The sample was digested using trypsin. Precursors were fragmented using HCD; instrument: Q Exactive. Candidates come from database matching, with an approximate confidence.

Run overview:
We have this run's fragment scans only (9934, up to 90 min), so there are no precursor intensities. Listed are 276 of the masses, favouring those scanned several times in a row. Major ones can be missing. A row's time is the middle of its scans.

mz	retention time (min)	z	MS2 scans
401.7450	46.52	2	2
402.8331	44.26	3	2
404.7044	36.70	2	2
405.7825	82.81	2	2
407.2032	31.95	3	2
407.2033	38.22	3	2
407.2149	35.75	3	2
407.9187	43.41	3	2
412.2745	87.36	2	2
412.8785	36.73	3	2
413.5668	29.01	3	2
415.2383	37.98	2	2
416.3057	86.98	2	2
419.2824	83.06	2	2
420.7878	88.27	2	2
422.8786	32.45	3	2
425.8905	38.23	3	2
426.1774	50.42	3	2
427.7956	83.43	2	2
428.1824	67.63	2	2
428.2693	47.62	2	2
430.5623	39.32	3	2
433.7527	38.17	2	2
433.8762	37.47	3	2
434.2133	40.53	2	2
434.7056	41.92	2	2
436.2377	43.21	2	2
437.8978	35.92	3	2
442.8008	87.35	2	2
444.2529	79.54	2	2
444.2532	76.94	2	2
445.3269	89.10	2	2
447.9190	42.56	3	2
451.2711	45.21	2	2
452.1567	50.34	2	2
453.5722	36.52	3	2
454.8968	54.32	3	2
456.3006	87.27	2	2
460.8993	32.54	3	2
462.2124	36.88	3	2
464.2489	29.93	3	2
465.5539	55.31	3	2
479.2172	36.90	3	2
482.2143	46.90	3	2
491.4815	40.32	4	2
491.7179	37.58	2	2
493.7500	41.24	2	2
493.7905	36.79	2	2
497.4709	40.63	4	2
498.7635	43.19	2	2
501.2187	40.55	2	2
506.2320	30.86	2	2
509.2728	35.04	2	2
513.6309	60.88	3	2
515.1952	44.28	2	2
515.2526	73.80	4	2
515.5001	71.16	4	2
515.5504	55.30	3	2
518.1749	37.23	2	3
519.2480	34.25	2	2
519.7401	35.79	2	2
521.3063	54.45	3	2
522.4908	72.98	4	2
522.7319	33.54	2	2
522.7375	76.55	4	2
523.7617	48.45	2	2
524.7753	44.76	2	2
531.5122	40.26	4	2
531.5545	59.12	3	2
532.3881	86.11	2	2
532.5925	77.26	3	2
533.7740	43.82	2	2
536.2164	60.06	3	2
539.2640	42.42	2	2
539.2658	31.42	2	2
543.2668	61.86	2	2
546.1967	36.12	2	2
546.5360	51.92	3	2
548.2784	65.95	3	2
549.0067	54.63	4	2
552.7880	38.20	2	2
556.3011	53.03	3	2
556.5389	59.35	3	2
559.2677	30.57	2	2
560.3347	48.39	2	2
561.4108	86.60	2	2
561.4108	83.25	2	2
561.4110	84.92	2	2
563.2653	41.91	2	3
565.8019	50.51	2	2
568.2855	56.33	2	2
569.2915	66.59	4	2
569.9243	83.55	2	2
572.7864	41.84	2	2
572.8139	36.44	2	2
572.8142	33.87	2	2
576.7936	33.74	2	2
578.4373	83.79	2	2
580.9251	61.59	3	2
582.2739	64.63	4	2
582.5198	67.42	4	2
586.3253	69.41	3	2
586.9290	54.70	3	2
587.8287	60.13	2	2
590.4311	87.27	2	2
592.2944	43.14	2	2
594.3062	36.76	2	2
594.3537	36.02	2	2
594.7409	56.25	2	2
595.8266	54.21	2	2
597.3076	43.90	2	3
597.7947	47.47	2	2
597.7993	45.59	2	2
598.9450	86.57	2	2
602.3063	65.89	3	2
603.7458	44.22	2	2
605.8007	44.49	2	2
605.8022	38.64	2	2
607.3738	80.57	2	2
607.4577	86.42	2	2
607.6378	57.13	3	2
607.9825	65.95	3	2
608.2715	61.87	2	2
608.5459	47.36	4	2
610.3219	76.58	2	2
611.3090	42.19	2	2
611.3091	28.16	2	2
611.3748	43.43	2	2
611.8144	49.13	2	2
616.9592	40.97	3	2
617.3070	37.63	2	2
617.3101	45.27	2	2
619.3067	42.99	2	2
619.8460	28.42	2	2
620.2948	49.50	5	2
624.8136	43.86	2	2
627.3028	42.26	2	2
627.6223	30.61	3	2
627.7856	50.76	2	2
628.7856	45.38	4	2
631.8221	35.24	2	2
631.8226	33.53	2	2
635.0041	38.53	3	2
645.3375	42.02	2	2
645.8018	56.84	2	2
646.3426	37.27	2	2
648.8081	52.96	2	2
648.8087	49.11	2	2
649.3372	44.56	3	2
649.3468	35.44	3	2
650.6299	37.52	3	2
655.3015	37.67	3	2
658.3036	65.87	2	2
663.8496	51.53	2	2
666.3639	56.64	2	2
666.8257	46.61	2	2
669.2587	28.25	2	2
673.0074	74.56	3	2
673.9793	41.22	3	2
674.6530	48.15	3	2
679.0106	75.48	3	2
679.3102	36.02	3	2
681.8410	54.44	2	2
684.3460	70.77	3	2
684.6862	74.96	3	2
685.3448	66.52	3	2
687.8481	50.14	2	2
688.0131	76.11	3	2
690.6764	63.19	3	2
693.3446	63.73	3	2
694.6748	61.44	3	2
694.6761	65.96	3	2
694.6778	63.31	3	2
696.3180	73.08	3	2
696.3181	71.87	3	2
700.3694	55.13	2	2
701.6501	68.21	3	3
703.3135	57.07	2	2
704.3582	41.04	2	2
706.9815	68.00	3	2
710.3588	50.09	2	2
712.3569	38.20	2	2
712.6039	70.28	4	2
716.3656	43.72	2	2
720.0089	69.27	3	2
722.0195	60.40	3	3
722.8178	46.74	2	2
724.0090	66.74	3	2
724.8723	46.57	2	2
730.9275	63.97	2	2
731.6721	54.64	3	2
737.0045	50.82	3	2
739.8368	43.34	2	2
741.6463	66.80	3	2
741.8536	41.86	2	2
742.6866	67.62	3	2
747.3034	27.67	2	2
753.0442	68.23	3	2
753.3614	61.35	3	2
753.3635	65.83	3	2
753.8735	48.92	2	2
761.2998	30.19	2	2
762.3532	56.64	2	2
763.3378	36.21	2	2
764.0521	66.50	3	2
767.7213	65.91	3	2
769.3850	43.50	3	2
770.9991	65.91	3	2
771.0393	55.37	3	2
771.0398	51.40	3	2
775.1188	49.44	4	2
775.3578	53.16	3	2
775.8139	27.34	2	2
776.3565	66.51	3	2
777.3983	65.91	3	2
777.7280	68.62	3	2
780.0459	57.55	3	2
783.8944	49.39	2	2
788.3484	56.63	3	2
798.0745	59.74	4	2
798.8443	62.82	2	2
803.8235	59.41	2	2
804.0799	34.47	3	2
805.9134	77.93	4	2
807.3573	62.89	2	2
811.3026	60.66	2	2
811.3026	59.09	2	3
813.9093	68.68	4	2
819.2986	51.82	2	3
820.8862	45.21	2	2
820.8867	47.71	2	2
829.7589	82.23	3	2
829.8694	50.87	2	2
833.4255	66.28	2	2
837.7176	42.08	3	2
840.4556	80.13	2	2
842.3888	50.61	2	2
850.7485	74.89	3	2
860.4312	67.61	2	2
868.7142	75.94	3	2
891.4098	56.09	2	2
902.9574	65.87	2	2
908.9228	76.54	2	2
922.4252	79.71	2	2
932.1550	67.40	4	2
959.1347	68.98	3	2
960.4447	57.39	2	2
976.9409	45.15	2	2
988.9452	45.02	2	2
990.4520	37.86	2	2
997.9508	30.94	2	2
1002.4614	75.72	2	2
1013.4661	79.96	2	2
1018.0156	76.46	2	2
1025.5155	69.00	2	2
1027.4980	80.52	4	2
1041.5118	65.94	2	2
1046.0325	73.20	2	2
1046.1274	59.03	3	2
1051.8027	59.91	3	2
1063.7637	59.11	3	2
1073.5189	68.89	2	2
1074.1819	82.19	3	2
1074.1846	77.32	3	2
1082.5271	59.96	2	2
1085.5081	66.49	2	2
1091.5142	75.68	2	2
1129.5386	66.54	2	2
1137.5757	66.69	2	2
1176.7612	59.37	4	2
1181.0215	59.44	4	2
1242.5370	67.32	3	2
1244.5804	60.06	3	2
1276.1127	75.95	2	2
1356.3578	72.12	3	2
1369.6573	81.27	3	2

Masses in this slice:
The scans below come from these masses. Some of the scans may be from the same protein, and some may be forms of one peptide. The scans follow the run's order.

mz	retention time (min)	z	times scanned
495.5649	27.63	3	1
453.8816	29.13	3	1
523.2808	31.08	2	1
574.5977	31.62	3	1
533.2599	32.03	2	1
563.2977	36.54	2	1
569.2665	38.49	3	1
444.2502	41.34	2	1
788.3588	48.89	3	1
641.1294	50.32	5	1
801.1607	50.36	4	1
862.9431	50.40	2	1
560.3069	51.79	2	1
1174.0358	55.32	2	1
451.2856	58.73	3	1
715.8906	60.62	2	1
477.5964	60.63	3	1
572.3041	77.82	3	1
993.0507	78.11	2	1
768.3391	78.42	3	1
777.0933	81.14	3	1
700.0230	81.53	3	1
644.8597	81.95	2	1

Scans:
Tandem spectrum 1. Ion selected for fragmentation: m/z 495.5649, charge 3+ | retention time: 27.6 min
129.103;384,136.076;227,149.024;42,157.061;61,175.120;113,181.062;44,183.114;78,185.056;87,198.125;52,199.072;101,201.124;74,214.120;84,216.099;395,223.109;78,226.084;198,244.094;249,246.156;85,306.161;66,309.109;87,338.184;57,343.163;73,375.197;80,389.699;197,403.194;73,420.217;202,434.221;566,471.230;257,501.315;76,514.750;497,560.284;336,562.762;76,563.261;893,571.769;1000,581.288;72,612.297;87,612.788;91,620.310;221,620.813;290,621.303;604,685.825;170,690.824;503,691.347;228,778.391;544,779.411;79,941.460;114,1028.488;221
ID: NEVNSYSKEGAMR
Posterior probability: 99%
Matched peaks: y(1) (175.12), y(2) (306.16), y(4) (434.22), y(5) (563.26), y(7) (778.39), y(7)++ (389.70), y(8) (941.46), y(8)++ (471.23), y(9) (1028.49), y(9)++ (514.75), y(10)++ (571.77), y(11)++ (621.30), y(12)++ (685.83), b(2) (244.09), b(3) (343.16), y(10)-H2O++ (562.76), y(11)-H2O++ (612.30), y(11)-NH3++ (612.79), b(2)-H2O (226.08), a(2) (216.10), internal-VN (214.12), imm. Y (136.08)

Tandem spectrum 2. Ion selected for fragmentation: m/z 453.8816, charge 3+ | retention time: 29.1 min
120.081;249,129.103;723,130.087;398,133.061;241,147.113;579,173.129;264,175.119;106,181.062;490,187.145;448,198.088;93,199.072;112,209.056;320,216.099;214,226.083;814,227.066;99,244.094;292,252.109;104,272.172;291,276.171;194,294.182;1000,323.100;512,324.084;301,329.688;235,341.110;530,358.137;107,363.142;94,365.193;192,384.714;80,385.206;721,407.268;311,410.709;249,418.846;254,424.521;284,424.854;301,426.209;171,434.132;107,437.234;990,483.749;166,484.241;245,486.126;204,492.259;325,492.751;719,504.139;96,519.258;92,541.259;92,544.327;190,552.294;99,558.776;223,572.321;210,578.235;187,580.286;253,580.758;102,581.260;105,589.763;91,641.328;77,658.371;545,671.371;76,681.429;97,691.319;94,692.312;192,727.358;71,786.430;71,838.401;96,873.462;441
ID: ENDQSQNHIFK
Posterior probability: 99%
Matched peaks: y(1) (147.11), y(2) (294.18), y(3) (407.27), y(4) (544.33), y(5) (658.37), y(5)++ (329.69), y(6) (786.43), y(7) (873.46), y(7)++ (437.23), y(9)++ (558.78), b(2) (244.09), y(1)-H2O (129.10), y(1)-NH3 (130.09), y(2)-H2O (276.17), y(6)-NH3++ (385.21), y(8)-H2O++ (492.26), y(8)-NH3++ (492.75), b(2)-H2O (226.08), b(2)-NH3 (227.07), b(3)-H2O (341.11), a(2) (216.10), internal-NH (252.11), internal-NDQ (358.14), internal-NHI (365.19), imm. F (120.08)

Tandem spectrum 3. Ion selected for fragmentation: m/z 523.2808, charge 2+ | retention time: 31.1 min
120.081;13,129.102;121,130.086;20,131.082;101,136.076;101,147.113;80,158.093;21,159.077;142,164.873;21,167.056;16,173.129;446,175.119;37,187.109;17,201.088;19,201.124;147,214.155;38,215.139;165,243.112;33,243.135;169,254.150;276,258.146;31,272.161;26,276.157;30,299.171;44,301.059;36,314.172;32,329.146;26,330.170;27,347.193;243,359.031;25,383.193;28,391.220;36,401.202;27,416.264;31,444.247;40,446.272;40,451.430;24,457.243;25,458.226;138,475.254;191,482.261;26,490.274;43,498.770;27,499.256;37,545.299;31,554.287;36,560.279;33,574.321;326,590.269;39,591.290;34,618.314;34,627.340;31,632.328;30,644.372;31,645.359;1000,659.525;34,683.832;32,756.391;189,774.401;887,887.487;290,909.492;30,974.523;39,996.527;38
ID: ASLEAVQAEK
Posterior probability: 99%
Matched peaks: y(1) (147.11), y(2) (276.16), y(3) (347.19), y(4) (475.25), y(5) (574.32), y(6) (645.36), y(7) (774.40), y(8) (887.49), y(8)++ (444.25), y(9) (974.52), b(2) (159.08), b(3) (272.16), b(4) (401.20), y(1)-H2O (129.10), y(1)-NH3 (130.09), y(2)-H2O (258.15), y(3)-NH3 (330.17), y(4)-H2O (457.24), y(4)-NH3 (458.23), y(7)-H2O (756.39), b(3)-H2O (254.15), b(4)-H2O (383.19), a(2) (131.08), internal-SL-CO (173.13), internal-EA (201.09), internal-SL (201.12), internal-LE-CO (215.14), internal-LE (243.14), internal-AVQ (299.17), internal-LEA (314.17), internal-QAE (329.15)

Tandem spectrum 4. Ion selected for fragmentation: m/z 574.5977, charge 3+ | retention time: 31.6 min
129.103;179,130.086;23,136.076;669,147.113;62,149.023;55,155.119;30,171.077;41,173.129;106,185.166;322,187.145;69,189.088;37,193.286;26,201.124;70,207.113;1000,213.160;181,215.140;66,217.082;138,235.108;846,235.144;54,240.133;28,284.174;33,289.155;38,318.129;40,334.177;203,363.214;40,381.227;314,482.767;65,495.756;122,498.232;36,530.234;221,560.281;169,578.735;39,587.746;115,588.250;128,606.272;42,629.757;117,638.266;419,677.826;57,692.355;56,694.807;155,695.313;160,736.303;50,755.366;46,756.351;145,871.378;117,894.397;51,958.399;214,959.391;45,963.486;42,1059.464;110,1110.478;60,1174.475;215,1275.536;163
ID: AYVITDTSDM[+15.9949]NNPHK
Posterior probability: 99%
Matched peaks: y(1) (147.11), y(2) (284.17), y(3) (381.23), y(6) (756.35), y(7) (871.38), y(8) (958.40), y(9) (1059.46), y(9)++ (530.23), y(10) (1174.48), y(10)++ (587.75), y(11) (1275.54), y(11)++ (638.27), y(12)++ (694.81), b(2) (235.11), b(3) (334.18), y(1)-H2O (129.10), y(1)-NH3 (130.09), y(3)-H2O (363.21), y(6)-CH4SO (692.36), y(9)-CH4SO++ (498.23), y(10)-CH4SO (1110.48), y(10)-H2O++ (578.74), y(11)-CH4SO++ (606.27), y(11)-NH3++ (629.76), a(2) (207.11), internal-TS-H2O (171.08), internal-VI-CO (185.17), internal-IT-CO (187.15), internal-TS (189.09), internal-VI (213.16), internal-IT (215.14), internal-TD (217.08), internal-TDT (318.13), imm. Y (136.08), y(10)++ isotope (588.25), y(12)++ isotope (695.31)

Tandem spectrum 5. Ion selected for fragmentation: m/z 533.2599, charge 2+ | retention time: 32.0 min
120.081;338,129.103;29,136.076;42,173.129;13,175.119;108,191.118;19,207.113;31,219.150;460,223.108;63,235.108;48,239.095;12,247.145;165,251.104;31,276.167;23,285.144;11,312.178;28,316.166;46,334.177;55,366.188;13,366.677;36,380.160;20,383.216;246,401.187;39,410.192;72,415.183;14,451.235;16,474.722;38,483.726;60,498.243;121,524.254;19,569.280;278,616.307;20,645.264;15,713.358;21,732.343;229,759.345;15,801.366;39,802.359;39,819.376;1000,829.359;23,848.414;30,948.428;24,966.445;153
ID: VFSYADAHR
Posterior probability: 99%
Matched peaks: y(1) (175.12), y(2) (312.18), y(3) (383.22), y(4) (498.24), y(5) (569.28), y(5)++ (285.14), y(6) (732.34), y(6)++ (366.68), y(7) (819.38), y(7)++ (410.19), y(8) (966.45), y(8)++ (483.73), b(2) (247.15), b(3) (334.18), y(3)-NH3 (366.19), y(7)-H2O (801.37), y(7)-H2O++ (401.19), y(8)-H2O (948.43), y(8)-H2O++ (474.72), b(3)-H2O (316.17), a(2) (219.15), prec-H2O++ (524.25), internal-FS-CO (207.11), internal-SY-CO (223.11), internal-FS (235.11), internal-SY (251.10), imm. F (120.08), imm. Y (136.08)

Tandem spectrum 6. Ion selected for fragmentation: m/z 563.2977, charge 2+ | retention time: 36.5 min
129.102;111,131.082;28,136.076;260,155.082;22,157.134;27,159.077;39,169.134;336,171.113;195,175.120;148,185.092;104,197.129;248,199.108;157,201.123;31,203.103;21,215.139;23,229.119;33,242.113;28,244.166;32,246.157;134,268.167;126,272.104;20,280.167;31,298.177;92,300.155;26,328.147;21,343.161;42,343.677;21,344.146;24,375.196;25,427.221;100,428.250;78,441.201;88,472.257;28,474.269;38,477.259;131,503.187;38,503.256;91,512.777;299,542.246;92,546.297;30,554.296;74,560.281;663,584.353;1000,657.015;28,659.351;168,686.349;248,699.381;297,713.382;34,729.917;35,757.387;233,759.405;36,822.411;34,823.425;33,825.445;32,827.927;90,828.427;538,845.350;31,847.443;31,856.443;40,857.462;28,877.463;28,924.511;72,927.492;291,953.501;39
ID: TPVEDPAAAVR
Posterior probability: 99%
Matched peaks: y(1) (175.12), y(6) (584.35), y(7) (699.38), y(8) (828.43), y(9) (927.49), y(10)++ (512.78), b(2) (199.11), b(3) (298.18), b(4) (427.22), b(5) (542.25), b(3)-H2O (280.17), a(2) (171.11), prec-H2O++ (554.30), internal-PV-CO (169.13), internal-PV (197.13), internal-VE-CO (201.12), internal-VE (229.12), internal-VED (344.15), internal-PVED (441.20)

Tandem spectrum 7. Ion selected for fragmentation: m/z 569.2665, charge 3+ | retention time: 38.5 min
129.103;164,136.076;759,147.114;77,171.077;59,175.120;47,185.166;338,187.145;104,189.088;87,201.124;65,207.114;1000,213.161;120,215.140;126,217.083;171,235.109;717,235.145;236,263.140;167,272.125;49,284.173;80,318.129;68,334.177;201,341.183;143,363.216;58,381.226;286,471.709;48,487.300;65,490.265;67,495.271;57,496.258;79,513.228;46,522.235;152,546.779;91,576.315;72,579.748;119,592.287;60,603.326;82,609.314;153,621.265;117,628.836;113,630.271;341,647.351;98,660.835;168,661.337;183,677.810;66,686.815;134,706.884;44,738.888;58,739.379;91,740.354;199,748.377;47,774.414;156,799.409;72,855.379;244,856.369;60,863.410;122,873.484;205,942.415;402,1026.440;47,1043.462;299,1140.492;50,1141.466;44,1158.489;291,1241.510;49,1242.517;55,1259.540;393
Relative to scan 4, this peptide measures about 15.99 Da lighter. Recurring here: scan 4's b(2), b(3), y(1), y(2) and y(3). Moved by the same mass, divided by the ion's charge: scan 4's y(6) to 740.35, y(7) to 855.38, y(8) to 942.42, y(9) to 1043.46, y(9)++ to 522.24.
ID: AYVITDTSDMNNPHK
Posterior probability: 99%
Matched peaks: y(1) (147.11), y(2) (284.17), y(3) (381.23), y(4) (495.27), y(5) (609.31), y(6) (740.35), y(7) (855.38), y(8) (942.42), y(8)++ (471.71), y(9) (1043.46), y(9)++ (522.24), y(10) (1158.49), y(10)++ (579.75), y(11) (1259.54), y(11)++ (630.27), y(12)++ (686.82), b(2) (235.11), b(3) (334.18), y(1)-H2O (129.10), y(3)-H2O (363.22), y(5)-NH3 (592.29), y(9)-NH3 (1026.44), y(9)-H2O++ (513.23), y(10)-NH3 (1141.47), y(11)-NH3 (1242.52), y(11)-H2O++ (621.27), y(12)-H2O++ (677.81), a(2) (207.11), internal-TS-H2O (171.08), internal-VI-CO (185.17), internal-IT-CO (187.15), internal-TS (189.09), internal-VI (213.16), internal-IT (215.14), internal-TD (217.08), internal-YV-CO (235.15), internal-YV (263.14), internal-TDT (318.13), imm. Y (136.08)

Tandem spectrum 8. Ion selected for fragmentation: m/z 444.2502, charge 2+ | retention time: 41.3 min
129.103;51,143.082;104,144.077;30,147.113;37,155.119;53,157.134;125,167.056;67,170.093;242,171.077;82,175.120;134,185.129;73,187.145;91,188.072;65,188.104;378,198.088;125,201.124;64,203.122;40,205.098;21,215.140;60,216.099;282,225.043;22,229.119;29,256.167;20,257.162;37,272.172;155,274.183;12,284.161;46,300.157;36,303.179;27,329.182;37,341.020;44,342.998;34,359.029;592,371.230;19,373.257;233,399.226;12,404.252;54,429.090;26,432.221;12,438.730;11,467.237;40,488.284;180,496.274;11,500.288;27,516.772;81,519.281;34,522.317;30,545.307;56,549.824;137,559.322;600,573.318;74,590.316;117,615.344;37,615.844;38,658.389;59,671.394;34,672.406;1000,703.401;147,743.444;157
ID: SGAIAALER
Posterior probability: 99%
Matched peaks: y(1) (175.12), y(4) (488.28), y(5) (559.32), y(6) (672.41), y(7) (743.44), b(3) (216.10), b(4) (329.18), b(3)-H2O (198.09), a(3) (188.10), internal-AA (143.08), internal-AI-CO (157.13), internal-AI (185.13), internal-AIA (256.17)

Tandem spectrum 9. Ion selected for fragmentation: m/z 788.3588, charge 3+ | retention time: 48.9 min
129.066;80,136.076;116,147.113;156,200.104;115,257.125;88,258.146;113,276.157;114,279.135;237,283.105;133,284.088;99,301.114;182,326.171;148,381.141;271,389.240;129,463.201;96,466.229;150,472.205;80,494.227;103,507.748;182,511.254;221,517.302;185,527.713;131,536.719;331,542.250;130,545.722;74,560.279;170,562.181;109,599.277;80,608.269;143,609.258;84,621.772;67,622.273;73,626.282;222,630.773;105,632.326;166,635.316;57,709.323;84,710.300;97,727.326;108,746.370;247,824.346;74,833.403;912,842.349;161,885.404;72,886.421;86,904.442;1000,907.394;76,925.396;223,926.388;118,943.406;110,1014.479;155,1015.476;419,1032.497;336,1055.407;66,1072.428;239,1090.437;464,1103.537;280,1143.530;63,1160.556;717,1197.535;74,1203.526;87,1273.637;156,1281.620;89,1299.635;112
ID: QGDPLDTDTM[+15.9949]IGAQASNDQLEK
Posterior probability: 99%
Matched peaks: y(1) (147.11), y(2) (276.16), y(3) (389.24), y(4) (517.30), y(5) (632.33), y(6) (746.37), y(7) (833.40), y(8) (904.44), y(9) (1032.50), y(10) (1103.54), y(11) (1160.56), y(12) (1273.64), b(3) (301.11), b(5) (511.25), b(6) (626.28), b(7) (727.33), b(8) (842.35), b(9) (943.41), b(10) (1090.44), b(11) (1203.53), y(2)-H2O (258.15), y(8)-H2O (886.42), y(9)-H2O (1014.48), y(9)-NH3 (1015.48), y(9)-H2O++ (507.75), y(11)-NH3 (1143.53), b(3)-H2O (283.11), b(3)-NH3 (284.09), b(4)-NH3 (381.14), b(5)-NH3 (494.23), b(6)-H2O (608.27), b(6)-NH3 (609.26), b(7)-H2O (709.32), b(7)-NH3 (710.30), b(8)-H2O (824.35), b(9)-H2O (925.40), b(9)-NH3 (926.39), b(10)-H2O (1072.43), internal-GA (129.07), internal-AQ (200.10), internal-GAQ (257.13), internal-DPL (326.17), internal-PLDTD (542.25)

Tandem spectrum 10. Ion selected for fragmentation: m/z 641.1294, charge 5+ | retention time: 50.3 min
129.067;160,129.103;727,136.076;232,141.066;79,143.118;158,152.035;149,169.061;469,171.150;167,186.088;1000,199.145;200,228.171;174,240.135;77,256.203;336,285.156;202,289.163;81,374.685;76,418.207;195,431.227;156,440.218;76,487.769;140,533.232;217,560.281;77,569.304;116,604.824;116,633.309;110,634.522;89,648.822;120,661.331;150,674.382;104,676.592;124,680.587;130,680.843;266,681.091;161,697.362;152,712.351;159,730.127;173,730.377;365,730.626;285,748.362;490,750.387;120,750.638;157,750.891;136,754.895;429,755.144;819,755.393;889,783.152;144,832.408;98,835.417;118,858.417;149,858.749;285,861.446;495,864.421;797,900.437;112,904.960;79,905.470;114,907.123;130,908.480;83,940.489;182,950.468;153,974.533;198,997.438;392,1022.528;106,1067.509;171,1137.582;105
ID: GQVVVKPGTTTPHTEFEGQAYILSKDEGGR
Posterior probability: 99%
Matched peaks: y(3) (289.16), y(4) (418.21), y(5) (533.23), y(6) (661.33), y(7) (748.36), y(7)++ (374.69), y(8) (861.45), y(8)++ (431.23), y(9) (974.53), y(9)++ (487.77), y(10) (1137.58), y(10)++ (569.30), y(11)++ (604.82), y(13)++ (697.36), y(15)++ (835.42), y(17)++ (950.47), y(19)++ (1067.51), y(24)+++ (864.42), y(25)+++ (907.12), b(2) (186.09), b(3) (285.16), b(17)++ (904.96), b(2)-NH3 (169.06), internal-VV-CO (171.15), internal-VV (199.15), internal-VK (228.17), imm. Y (136.08), b(17)++ isotope (905.47)

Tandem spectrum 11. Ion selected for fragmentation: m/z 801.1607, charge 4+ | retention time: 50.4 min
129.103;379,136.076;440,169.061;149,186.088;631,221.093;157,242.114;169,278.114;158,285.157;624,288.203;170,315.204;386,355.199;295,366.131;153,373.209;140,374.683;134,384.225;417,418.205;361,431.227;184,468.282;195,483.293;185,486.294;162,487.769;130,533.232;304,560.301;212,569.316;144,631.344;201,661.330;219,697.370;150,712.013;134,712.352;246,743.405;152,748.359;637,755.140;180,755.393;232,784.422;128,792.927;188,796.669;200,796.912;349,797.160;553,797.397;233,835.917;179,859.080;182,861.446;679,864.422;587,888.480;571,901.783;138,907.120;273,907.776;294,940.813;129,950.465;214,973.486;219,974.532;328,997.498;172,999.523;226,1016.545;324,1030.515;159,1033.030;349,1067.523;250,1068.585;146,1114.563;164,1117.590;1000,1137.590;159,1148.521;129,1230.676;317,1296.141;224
Same neutral mass as scan 10, in a different charge state and at about the same time. Recurring here: scan 10's y(9), y(9)++, y(10), y(13)++, y(17)++, y(19)++, y(24)+++ and y(25)+++.
ID: GQVVVKPGTTTPHTEFEGQAYILSKDEGGR
Posterior probability: 99%
Matched peaks: y(4) (418.21), y(5) (533.23), y(6) (661.33), y(7) (748.36), y(7)++ (374.68), y(8) (861.45), y(8)++ (431.23), y(9) (974.53), y(9)++ (487.77), y(10) (1137.59), y(13)++ (697.37), y(17)++ (950.47), y(19)++ (1067.52), y(19)+++ (712.01), y(24)++ (1296.14), y(24)+++ (864.42), y(25)+++ (907.12), b(2) (186.09), b(3) (285.16), b(4) (384.23), b(5) (483.29), b(19)++ (997.50), b(20)++ (1033.03), b(21)++ (1114.56), y(10)-H2O++ (560.30), b(2)-NH3 (169.06), prec-H2O++++ (796.67), prec-NH3++++ (796.91), imm. Y (136.08), y(19)+++ isotope (712.35), prec-NH3++++ isotope (797.16)
Likely interfering peptide: ATSLLTQSGLASSAPAK (2+, m/z 801.94): y(3) (315.20), b(4) (373.21), b(5) (486.29), y(7) (631.34), y(10) (888.48), y(11) (1016.55), y(12) (1117.59), y(13) (1230.68)

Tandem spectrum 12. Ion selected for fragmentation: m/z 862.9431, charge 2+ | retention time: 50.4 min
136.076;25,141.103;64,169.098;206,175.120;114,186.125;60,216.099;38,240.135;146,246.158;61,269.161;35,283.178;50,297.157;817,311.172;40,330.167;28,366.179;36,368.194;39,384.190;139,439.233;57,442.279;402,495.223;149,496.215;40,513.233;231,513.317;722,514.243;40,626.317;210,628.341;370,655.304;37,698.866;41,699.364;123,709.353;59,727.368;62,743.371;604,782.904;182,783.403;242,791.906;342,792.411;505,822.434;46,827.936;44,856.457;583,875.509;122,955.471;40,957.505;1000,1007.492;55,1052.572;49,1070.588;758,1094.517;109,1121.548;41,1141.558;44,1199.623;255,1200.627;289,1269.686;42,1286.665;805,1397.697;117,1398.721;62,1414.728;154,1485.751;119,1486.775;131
ID: AAPAQSELTLDDAPVAR
Posterior probability: 99%
Matched peaks: y(1) (175.12), y(2) (246.16), y(4) (442.28), y(5) (513.32), y(6) (628.34), y(7) (743.37), y(8) (856.46), y(9) (957.51), y(10) (1070.59), y(11) (1199.62), y(12) (1286.67), y(13) (1414.73), y(14) (1485.75), y(15)++ (791.91), b(3) (240.14), b(4) (311.17), b(5) (439.23), b(7) (655.30), y(10)-H2O (1052.57), y(13)-NH3 (1397.70), y(13)-H2O++ (698.87), y(15)-H2O++ (782.90), y(15)-NH3++ (783.40), a(4) (283.18), internal-AP-CO (141.10), internal-AP (169.10), internal-QS (216.10), internal-PAQ (297.16), internal-SEL (330.17), internal-APAQ (368.19), internal-PAQS (384.19), internal-PAQSE (513.23), internal-PAQSEL (626.32), y(15)++ isotope (792.41), y(11) isotope (1200.63)

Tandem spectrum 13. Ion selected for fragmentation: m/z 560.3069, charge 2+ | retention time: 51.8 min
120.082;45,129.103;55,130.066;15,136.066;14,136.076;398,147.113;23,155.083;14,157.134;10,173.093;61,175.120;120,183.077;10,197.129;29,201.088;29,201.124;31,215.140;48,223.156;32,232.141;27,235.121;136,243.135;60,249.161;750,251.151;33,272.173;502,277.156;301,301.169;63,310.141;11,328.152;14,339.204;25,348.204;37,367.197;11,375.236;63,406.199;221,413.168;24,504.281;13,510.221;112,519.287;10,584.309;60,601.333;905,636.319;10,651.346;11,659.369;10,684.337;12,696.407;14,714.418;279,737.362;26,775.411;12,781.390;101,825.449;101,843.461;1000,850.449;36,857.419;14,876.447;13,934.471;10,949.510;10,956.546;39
ID: YIEIPETVR
Posterior probability: 99%
Matched peaks: y(1) (175.12), y(3) (375.24), y(4) (504.28), y(5) (601.33), y(5)++ (301.17), y(6) (714.42), y(7) (843.46), y(8) (956.55), b(2) (277.16), b(3) (406.20), b(4) (519.29), y(5)-NH3 (584.31), y(6)-H2O (696.41), y(7)-H2O (825.45), a(2) (249.16), internal-TV (201.12), internal-IE-CO (215.14), internal-IE (243.14), internal-PET-H2O (310.14), internal-PET (328.15), imm. Y (136.08)

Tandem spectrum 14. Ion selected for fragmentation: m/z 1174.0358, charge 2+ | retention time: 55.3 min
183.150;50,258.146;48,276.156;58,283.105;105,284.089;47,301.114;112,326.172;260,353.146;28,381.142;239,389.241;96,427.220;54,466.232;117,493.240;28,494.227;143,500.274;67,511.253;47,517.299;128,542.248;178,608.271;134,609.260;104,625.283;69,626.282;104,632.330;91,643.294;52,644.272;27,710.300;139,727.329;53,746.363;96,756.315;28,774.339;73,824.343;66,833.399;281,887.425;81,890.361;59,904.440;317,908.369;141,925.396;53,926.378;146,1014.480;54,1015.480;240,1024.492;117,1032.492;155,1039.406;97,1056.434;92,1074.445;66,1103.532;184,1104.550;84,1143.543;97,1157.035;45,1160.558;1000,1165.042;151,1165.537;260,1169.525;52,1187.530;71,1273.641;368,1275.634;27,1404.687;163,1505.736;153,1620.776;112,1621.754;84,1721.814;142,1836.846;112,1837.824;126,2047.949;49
Compared with scan 9, this peptide measures about 16.00 Da lighter. The peaks in common include scan 9's y(5), y(6), y(7), y(8), y(9), y(10), y(11) and y(12). Moved by the same mass: scan 9's b(10) to 1074.45, b(11) to 1187.53.
ID: QGDPLDTDTMIGAQASNDQLEK
Posterior probability: 99%
Matched peaks: y(2) (276.16), y(3) (389.24), y(4) (517.30), y(5) (632.33), y(6) (746.36), y(7) (833.40), y(8) (904.44), y(9) (1032.49), y(10) (1103.53), y(11) (1160.56), y(12) (1273.64), y(13) (1404.69), y(14) (1505.74), y(15) (1620.78), y(16) (1721.81), y(17) (1836.85), b(3) (301.11), b(5) (511.25), b(6) (626.28), b(7) (727.33), b(10) (1074.45), b(11) (1187.53), y(2)-H2O (258.15), y(4)-NH3 (500.27), y(8)-NH3 (887.43), y(9)-H2O (1014.48), y(9)-NH3 (1015.48), y(11)-NH3 (1143.54), b(3)-H2O (283.11), b(3)-NH3 (284.09), b(4)-NH3 (381.14), b(5)-H2O (493.24), b(5)-NH3 (494.23), b(6)-H2O (608.27), b(6)-NH3 (609.26), b(7)-NH3 (710.30), b(8)-H2O (824.34), b(9)-H2O (925.40), b(9)-NH3 (926.38), b(10)-H2O (1056.43), b(11)-H2O (1169.53), prec-H2O++ (1165.04), prec-NH3++ (1165.54), internal-DPL (326.17), internal-PLDT (427.22), internal-PLDTD (542.25), internal-PLDTDT (643.29)

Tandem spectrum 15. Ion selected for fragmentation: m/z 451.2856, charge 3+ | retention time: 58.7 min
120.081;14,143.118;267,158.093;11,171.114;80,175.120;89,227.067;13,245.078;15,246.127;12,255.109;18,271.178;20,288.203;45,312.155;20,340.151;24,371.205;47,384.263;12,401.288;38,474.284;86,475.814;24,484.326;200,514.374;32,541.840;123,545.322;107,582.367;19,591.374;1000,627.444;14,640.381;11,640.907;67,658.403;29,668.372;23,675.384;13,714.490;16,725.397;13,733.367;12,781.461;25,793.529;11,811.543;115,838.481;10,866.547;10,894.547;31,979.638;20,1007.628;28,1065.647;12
ID: AVVDRPSIILLR
Posterior probability: 99%
Matched peaks: y(1) (175.12), y(2) (288.20), y(3) (401.29), y(4) (514.37), y(6) (714.49), y(7) (811.54), y(8)++ (484.33), y(9)++ (541.84), y(10)++ (591.37), y(11)++ (640.91), b(2) (171.11), b(7) (725.40), b(8) (838.48), y(1)-NH3 (158.09), y(2)-NH3 (271.18), y(3)-NH3 (384.26), y(7)-H2O (793.53), y(8)-NH3++ (475.81), y(9)-NH3 (1065.65), y(10)-H2O++ (582.37), a(2) (143.12), internal-VDR (371.21)

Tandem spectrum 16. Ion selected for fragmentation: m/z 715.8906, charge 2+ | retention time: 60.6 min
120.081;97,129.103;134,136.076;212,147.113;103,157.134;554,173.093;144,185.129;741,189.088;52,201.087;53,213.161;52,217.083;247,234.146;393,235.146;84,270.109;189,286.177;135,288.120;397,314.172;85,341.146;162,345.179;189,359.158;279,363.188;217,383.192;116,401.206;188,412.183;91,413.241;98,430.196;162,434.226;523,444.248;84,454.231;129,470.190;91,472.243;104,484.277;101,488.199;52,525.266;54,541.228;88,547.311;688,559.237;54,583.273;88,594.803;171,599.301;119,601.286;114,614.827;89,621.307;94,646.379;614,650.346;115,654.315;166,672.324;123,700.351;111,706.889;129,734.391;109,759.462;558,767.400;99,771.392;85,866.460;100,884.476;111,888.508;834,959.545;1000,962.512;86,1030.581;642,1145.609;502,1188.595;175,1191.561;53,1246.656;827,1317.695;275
ID: IATDAAELVLAESK
Posterior probability: 99%
Matched peaks: y(1) (147.11), y(2) (234.15), y(3) (363.19), y(4) (434.23), y(5) (547.31), y(6) (646.38), y(7) (759.46), y(8) (888.51), y(9) (959.55), y(10) (1030.58), y(11) (1145.61), y(12) (1246.66), y(13) (1317.70), b(2) (185.13), b(3) (286.18), b(4) (401.21), b(5) (472.24), b(7) (672.32), b(9) (884.48), y(1)-H2O (129.10), y(3)-H2O (345.18), y(12)-H2O++ (614.83), y(13)-H2O++ (650.35), b(4)-H2O (383.19), b(5)-H2O (454.23), b(6)-H2O (525.27), b(7)-H2O (654.32), b(8)-H2O (767.40), b(9)-H2O (866.46), a(2) (157.13), a(5) (444.25), prec-H2O++ (706.89), internal-AT (173.09), internal-TD-CO (189.09), internal-AE (201.09), internal-LV (213.16), internal-TD (217.08), internal-ATD-H2O (270.11), internal-ATD (288.12), internal-AEL (314.17), internal-ATDA (359.16), internal-AELV (413.24)

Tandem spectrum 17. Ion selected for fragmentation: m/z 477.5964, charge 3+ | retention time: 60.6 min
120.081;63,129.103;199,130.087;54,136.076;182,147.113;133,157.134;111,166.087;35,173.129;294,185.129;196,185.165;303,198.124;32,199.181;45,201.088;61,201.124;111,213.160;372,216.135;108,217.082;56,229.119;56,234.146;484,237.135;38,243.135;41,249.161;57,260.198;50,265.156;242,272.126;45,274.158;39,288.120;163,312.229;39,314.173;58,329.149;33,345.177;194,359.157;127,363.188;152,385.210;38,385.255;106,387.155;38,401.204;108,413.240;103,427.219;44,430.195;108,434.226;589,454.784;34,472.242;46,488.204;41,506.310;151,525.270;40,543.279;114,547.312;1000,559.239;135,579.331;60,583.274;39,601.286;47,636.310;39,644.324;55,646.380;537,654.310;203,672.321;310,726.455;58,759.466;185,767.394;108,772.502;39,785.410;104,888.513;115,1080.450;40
The same neutral mass as scan 16, at another charge and at about the same time. Recurring here: scan 16's y(1), y(2), y(3), y(4), y(5), y(6), y(7) and y(8).
ID: IATDAAELVLAESK
Posterior probability: 99%
Matched peaks: y(1) (147.11), y(2) (234.15), y(3) (363.19), y(4) (434.23), y(5) (547.31), y(5)++ (274.16), y(6) (646.38), y(7) (759.47), y(8) (888.51), b(2) (185.13), b(4) (401.20), b(5) (472.24), b(6) (543.28), b(7) (672.32), b(8) (785.41), y(1)-H2O (129.10), y(1)-NH3 (130.09), y(2)-H2O (216.14), y(3)-H2O (345.18), y(5)-H2O++ (265.16), b(6)-H2O (525.27), b(7)-H2O (654.31), b(8)-H2O (767.39), a(2) (157.13), a(7) (644.32), internal-LV-CO (185.17), internal-AE (201.09), internal-LV (213.16), internal-TD (217.08), internal-EL (243.14), internal-AAE (272.13), internal-ATD (288.12), internal-AEL (314.17), internal-ATDA (359.16), internal-AAEL (385.21), internal-DAAE (387.16), internal-AELV (413.24)

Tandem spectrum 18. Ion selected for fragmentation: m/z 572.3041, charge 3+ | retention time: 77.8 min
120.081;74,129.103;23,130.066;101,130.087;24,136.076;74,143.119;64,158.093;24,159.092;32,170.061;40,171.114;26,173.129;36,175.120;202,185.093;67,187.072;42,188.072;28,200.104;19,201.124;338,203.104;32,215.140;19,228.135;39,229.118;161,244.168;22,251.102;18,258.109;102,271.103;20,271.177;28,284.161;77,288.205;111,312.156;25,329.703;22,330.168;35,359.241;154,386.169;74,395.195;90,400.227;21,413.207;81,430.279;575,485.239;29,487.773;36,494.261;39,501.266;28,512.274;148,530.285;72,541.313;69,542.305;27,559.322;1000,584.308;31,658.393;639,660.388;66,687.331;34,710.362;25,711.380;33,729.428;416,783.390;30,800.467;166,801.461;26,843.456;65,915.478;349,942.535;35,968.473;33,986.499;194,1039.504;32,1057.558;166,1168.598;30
ID: N[+0.9840]LTTVQAADAAVEAAIR
Posterior probability: 99%
Matched peaks: y(1) (175.12), y(2) (288.21), y(3) (359.24), y(4) (430.28), y(5) (559.32), y(6) (658.39), y(6)++ (329.70), y(7) (729.43), y(8) (800.47), y(11) (1057.56), b(2) (229.12), b(3) (330.17), b(5) (530.29), y(1)-NH3 (158.09), y(2)-NH3 (271.18), y(5)-H2O (541.31), y(12)-NH3 (1168.60), y(12)-H2O++ (584.31), b(3)-H2O (312.16), b(4)-H2O (413.21), b(5)-H2O (512.27), b(7)-H2O (711.38), b(8)-NH3 (783.39), b(10)-H2O (968.47), b(11)-H2O (1039.50), a(2) (201.12), internal-AV-CO (143.12), internal-AV (171.11), internal-TT-H2O (185.09), internal-AD (187.07), internal-QA (200.10), internal-TT (203.10), internal-LT (215.14), internal-VQ (228.14), internal-AAD (258.11), internal-QAAD (386.17)

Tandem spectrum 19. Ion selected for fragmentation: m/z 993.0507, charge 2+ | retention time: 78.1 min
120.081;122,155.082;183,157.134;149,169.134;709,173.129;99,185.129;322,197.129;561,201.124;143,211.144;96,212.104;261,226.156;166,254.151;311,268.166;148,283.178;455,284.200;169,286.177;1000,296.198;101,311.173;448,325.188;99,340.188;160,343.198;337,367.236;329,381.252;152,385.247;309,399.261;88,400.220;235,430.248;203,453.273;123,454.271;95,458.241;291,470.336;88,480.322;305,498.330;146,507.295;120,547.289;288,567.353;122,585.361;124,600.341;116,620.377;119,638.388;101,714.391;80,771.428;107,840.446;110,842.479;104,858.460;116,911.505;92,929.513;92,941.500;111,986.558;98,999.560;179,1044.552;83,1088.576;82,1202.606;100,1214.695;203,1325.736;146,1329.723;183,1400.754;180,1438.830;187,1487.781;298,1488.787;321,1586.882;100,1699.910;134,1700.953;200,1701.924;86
ID: ALVTLSADSKPIEIFGGPVA
Posterior probability: 99%
Matched peaks: y(3) (286.18), y(4) (343.20), y(5) (400.22), y(6) (547.29), y(10) (999.56), y(12) (1214.70), y(13) (1329.72), y(14) (1400.75), y(15) (1487.78), y(17) (1701.92), b(2) (185.13), b(3) (284.20), b(4) (385.25), b(5) (498.33), b(6) (585.36), b(8) (771.43), b(9) (858.46), b(10) (986.56), b(13) (1325.74), b(14) (1438.83), b(17) (1699.91), y(3)-H2O (268.17), y(4)-H2O (325.19), b(4)-H2O (367.24), b(5)-H2O (480.32), b(6)-H2O (567.35), b(7)-H2O (638.39), b(9)-H2O (840.45), a(2) (157.13), a(5) (470.34), internal-GP (155.08), internal-PV-CO (169.13), internal-VT-CO (173.13), internal-PV (197.13), internal-VT (201.12), internal-PI (211.14), internal-GGP (212.10), internal-KP (226.16), internal-GPV (254.15), internal-GGPV (311.17), internal-PIE (340.19), internal-PIEI (453.27), internal-PIEIF (600.34), imm. F (120.08), y(15) isotope (1488.79)

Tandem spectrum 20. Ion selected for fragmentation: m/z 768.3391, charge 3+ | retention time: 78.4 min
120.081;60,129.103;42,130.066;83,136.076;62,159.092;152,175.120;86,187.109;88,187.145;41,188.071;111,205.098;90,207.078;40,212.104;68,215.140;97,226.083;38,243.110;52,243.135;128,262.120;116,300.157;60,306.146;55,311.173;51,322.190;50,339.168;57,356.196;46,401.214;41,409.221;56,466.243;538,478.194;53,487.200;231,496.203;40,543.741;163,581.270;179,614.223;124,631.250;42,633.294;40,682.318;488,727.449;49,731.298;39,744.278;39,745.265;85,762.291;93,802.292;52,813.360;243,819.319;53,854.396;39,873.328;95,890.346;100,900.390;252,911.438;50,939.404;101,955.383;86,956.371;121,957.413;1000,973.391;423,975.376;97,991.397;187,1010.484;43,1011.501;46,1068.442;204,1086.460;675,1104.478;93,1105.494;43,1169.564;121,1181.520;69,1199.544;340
ID: QNLC[+57.0215]DMGATILEGSMTDGSFR
Posterior probability: 99%
Matched peaks: y(1) (175.12), y(2) (322.19), y(3) (409.22), y(4) (466.24), y(5) (581.27), y(6) (682.32), y(7) (813.36), y(8) (900.39), y(9) (957.41), y(10) (1086.46), y(11) (1199.54), b(2) (243.11), b(3) (356.20), b(5) (631.25), b(6) (762.29), b(7) (819.32), b(8) (890.35), b(9) (991.40), b(10) (1104.48), y(9)-H2O (939.40), y(10)-H2O (1068.44), y(11)-H2O (1181.52), b(2)-NH3 (226.08), b(3)-NH3 (339.17), b(5)-NH3 (614.22), b(6)-H2O (744.28), b(6)-NH3 (745.27), b(7)-NH3 (802.29), b(8)-NH3 (873.33), b(9)-H2O (973.39), internal-TI-CO (187.15), internal-TI (215.14), internal-LE (243.14), internal-LEG (300.16), imm. F (120.08)

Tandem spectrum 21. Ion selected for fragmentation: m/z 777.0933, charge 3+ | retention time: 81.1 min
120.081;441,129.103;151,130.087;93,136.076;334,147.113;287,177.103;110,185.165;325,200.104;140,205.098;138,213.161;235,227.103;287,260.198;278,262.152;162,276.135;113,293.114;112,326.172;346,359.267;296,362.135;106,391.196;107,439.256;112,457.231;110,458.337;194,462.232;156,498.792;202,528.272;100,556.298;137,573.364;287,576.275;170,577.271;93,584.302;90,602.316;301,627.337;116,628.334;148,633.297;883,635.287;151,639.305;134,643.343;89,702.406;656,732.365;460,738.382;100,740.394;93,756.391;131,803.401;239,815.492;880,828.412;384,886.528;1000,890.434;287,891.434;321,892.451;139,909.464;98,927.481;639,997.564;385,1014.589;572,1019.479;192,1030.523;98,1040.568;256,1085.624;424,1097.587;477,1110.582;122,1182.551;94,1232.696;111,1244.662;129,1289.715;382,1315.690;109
ID: GKLDSTPEVIGFAQALEDVVIK
Posterior probability: 99%
Matched peaks: y(1) (147.11), y(2) (260.20), y(3) (359.27), y(4) (458.34), y(5) (573.36), y(6) (702.41), y(7) (815.49), y(8) (886.53), y(9) (1014.59), y(10) (1085.62), y(11) (1232.70), y(12) (1289.72), b(6) (602.32), b(8) (828.41), b(9) (927.48), b(10) (1040.57), b(11) (1097.59), b(12) (1244.66), b(13) (1315.69), y(1)-H2O (129.10), y(1)-NH3 (130.09), y(9)-NH3 (997.56), y(9)-H2O++ (498.79), b(6)-H2O (584.30), b(9)-H2O (909.46), internal-GF-CO (177.10), internal-VI-CO (185.17), internal-AQ (200.10), internal-GF (205.10), internal-VI (213.16), internal-PE (227.10), internal-GFA (276.14), internal-PEV (326.17), internal-PEVI (439.26), internal-LEDV (457.23), internal-PEVIGF (643.34), imm. F (120.08)

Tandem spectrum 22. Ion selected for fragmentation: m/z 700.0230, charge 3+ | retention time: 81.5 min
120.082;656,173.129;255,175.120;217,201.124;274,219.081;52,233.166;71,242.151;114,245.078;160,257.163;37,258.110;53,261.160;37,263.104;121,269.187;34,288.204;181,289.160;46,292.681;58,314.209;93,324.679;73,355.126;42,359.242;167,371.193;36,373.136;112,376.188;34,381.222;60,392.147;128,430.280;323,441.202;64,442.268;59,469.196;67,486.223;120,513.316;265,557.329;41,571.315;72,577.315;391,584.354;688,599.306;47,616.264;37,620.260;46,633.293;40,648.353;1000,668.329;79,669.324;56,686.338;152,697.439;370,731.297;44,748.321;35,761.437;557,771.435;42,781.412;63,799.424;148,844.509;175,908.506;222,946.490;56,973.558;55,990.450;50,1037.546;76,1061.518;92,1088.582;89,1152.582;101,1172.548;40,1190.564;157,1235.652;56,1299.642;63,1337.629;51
ID: SLIQEDIFDEFLAM[+15.9949]AAIR
Posterior probability: 99%
Matched peaks: y(1) (175.12), y(2) (288.20), y(3) (359.24), y(4) (430.28), y(5) (577.32), y(5)++ (289.16), y(6) (648.35), y(6)++ (324.68), y(7) (761.44), y(7)++ (381.22), y(8) (908.51), y(9) (1037.55), y(10) (1152.58), y(11) (1299.64), b(2) (201.12), b(3) (314.21), b(4) (442.27), b(5) (571.32), b(6) (686.34), b(7) (799.42), b(8) (946.49), b(9) (1061.52), b(10) (1190.56), b(11) (1337.63), y(5)-CH4SO (513.32), y(5)-CH4SO++ (257.16), y(6)-CH4SO (584.35), y(6)-CH4SO++ (292.68), y(7)-CH4SO (697.44), y(8)-CH4SO (844.51), y(10)-CH4SO (1088.58), y(11)-CH4SO (1235.65), b(6)-H2O (668.33), b(7)-H2O (781.41), b(10)-H2O (1172.55), a(2) (173.13), internal-AM[+15.9949] (219.08), internal-IF-CO (233.17), internal-IQ (242.15), internal-ED (245.08), internal-QE (258.11), internal-IF (261.16), internal-FD (263.10), internal-QED-H2O (355.13), internal-IQE (371.19), internal-QED (373.14), internal-DIF (376.19), internal-FDE (392.15), internal-IQED (486.22), imm. F (120.08)

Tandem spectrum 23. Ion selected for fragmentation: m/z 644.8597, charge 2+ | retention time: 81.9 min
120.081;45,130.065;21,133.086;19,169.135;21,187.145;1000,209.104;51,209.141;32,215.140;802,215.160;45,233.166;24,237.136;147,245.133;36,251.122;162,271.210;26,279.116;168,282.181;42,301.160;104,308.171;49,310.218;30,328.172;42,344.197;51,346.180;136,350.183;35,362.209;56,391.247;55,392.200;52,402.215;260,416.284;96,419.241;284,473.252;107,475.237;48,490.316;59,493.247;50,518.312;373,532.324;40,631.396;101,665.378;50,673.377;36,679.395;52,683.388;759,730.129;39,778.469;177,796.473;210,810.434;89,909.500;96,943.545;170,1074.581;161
ID: TLMFLPLAHVF
Posterior probability: 99%
Matched peaks: y(3) (402.22), y(4) (473.25), y(6) (683.39), y(7) (796.47), y(8) (943.55), y(9) (1074.58), b(2) (215.14), b(3) (346.18), b(4) (493.25), b(3)-H2O (328.17), b(4)-H2O (475.24), a(2) (187.15), internal-AH (209.10), internal-HV-CO (209.14), internal-HV (237.14), internal-LM (245.13), internal-MF-CO (251.12), internal-MF (279.12), internal-PLA (282.18), internal-AHV (308.17), internal-LMF (392.20), internal-PLAH (419.24), internal-PLAHV (518.31), imm. F (120.08)

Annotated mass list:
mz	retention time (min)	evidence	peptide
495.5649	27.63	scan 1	NEVNSYSKEGAMR
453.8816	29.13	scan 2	ENDQSQNHIFK
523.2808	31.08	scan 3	ASLEAVQAEK
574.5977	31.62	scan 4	AYVITDTSDM[+15.9949]NNPHK
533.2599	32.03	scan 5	VFSYADAHR
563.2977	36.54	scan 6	TPVEDPAAAVR
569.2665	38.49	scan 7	AYVITDTSDMNNPHK
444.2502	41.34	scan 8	SGAIAALER
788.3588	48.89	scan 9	QGDPLDTDTM[+15.9949]IGAQASNDQLEK
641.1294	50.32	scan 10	GQVVVKPGTTTPHTEFEGQAYILSKDEGGR
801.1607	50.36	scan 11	GQVVVKPGTTTPHTEFEGQAYILSKDEGGR
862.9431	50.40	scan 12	AAPAQSELTLDDAPVAR
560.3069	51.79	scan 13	YIEIPETVR
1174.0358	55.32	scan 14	QGDPLDTDTMIGAQASNDQLEK
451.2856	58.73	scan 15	AVVDRPSIILLR
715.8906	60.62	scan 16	IATDAAELVLAESK
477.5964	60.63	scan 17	IATDAAELVLAESK
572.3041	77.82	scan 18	N[+0.9840]LTTVQAADAAVEAAIR
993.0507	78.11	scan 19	ALVTLSADSKPIEIFGGPVA
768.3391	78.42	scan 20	QNLC[+57.0215]DMGATILEGSMTDGSFR
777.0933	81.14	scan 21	GKLDSTPEVIGFAQALEDVVIK
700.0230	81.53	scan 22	SLIQEDIFDEFLAM[+15.9949]AAIR
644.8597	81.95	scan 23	TLMFLPLAHVF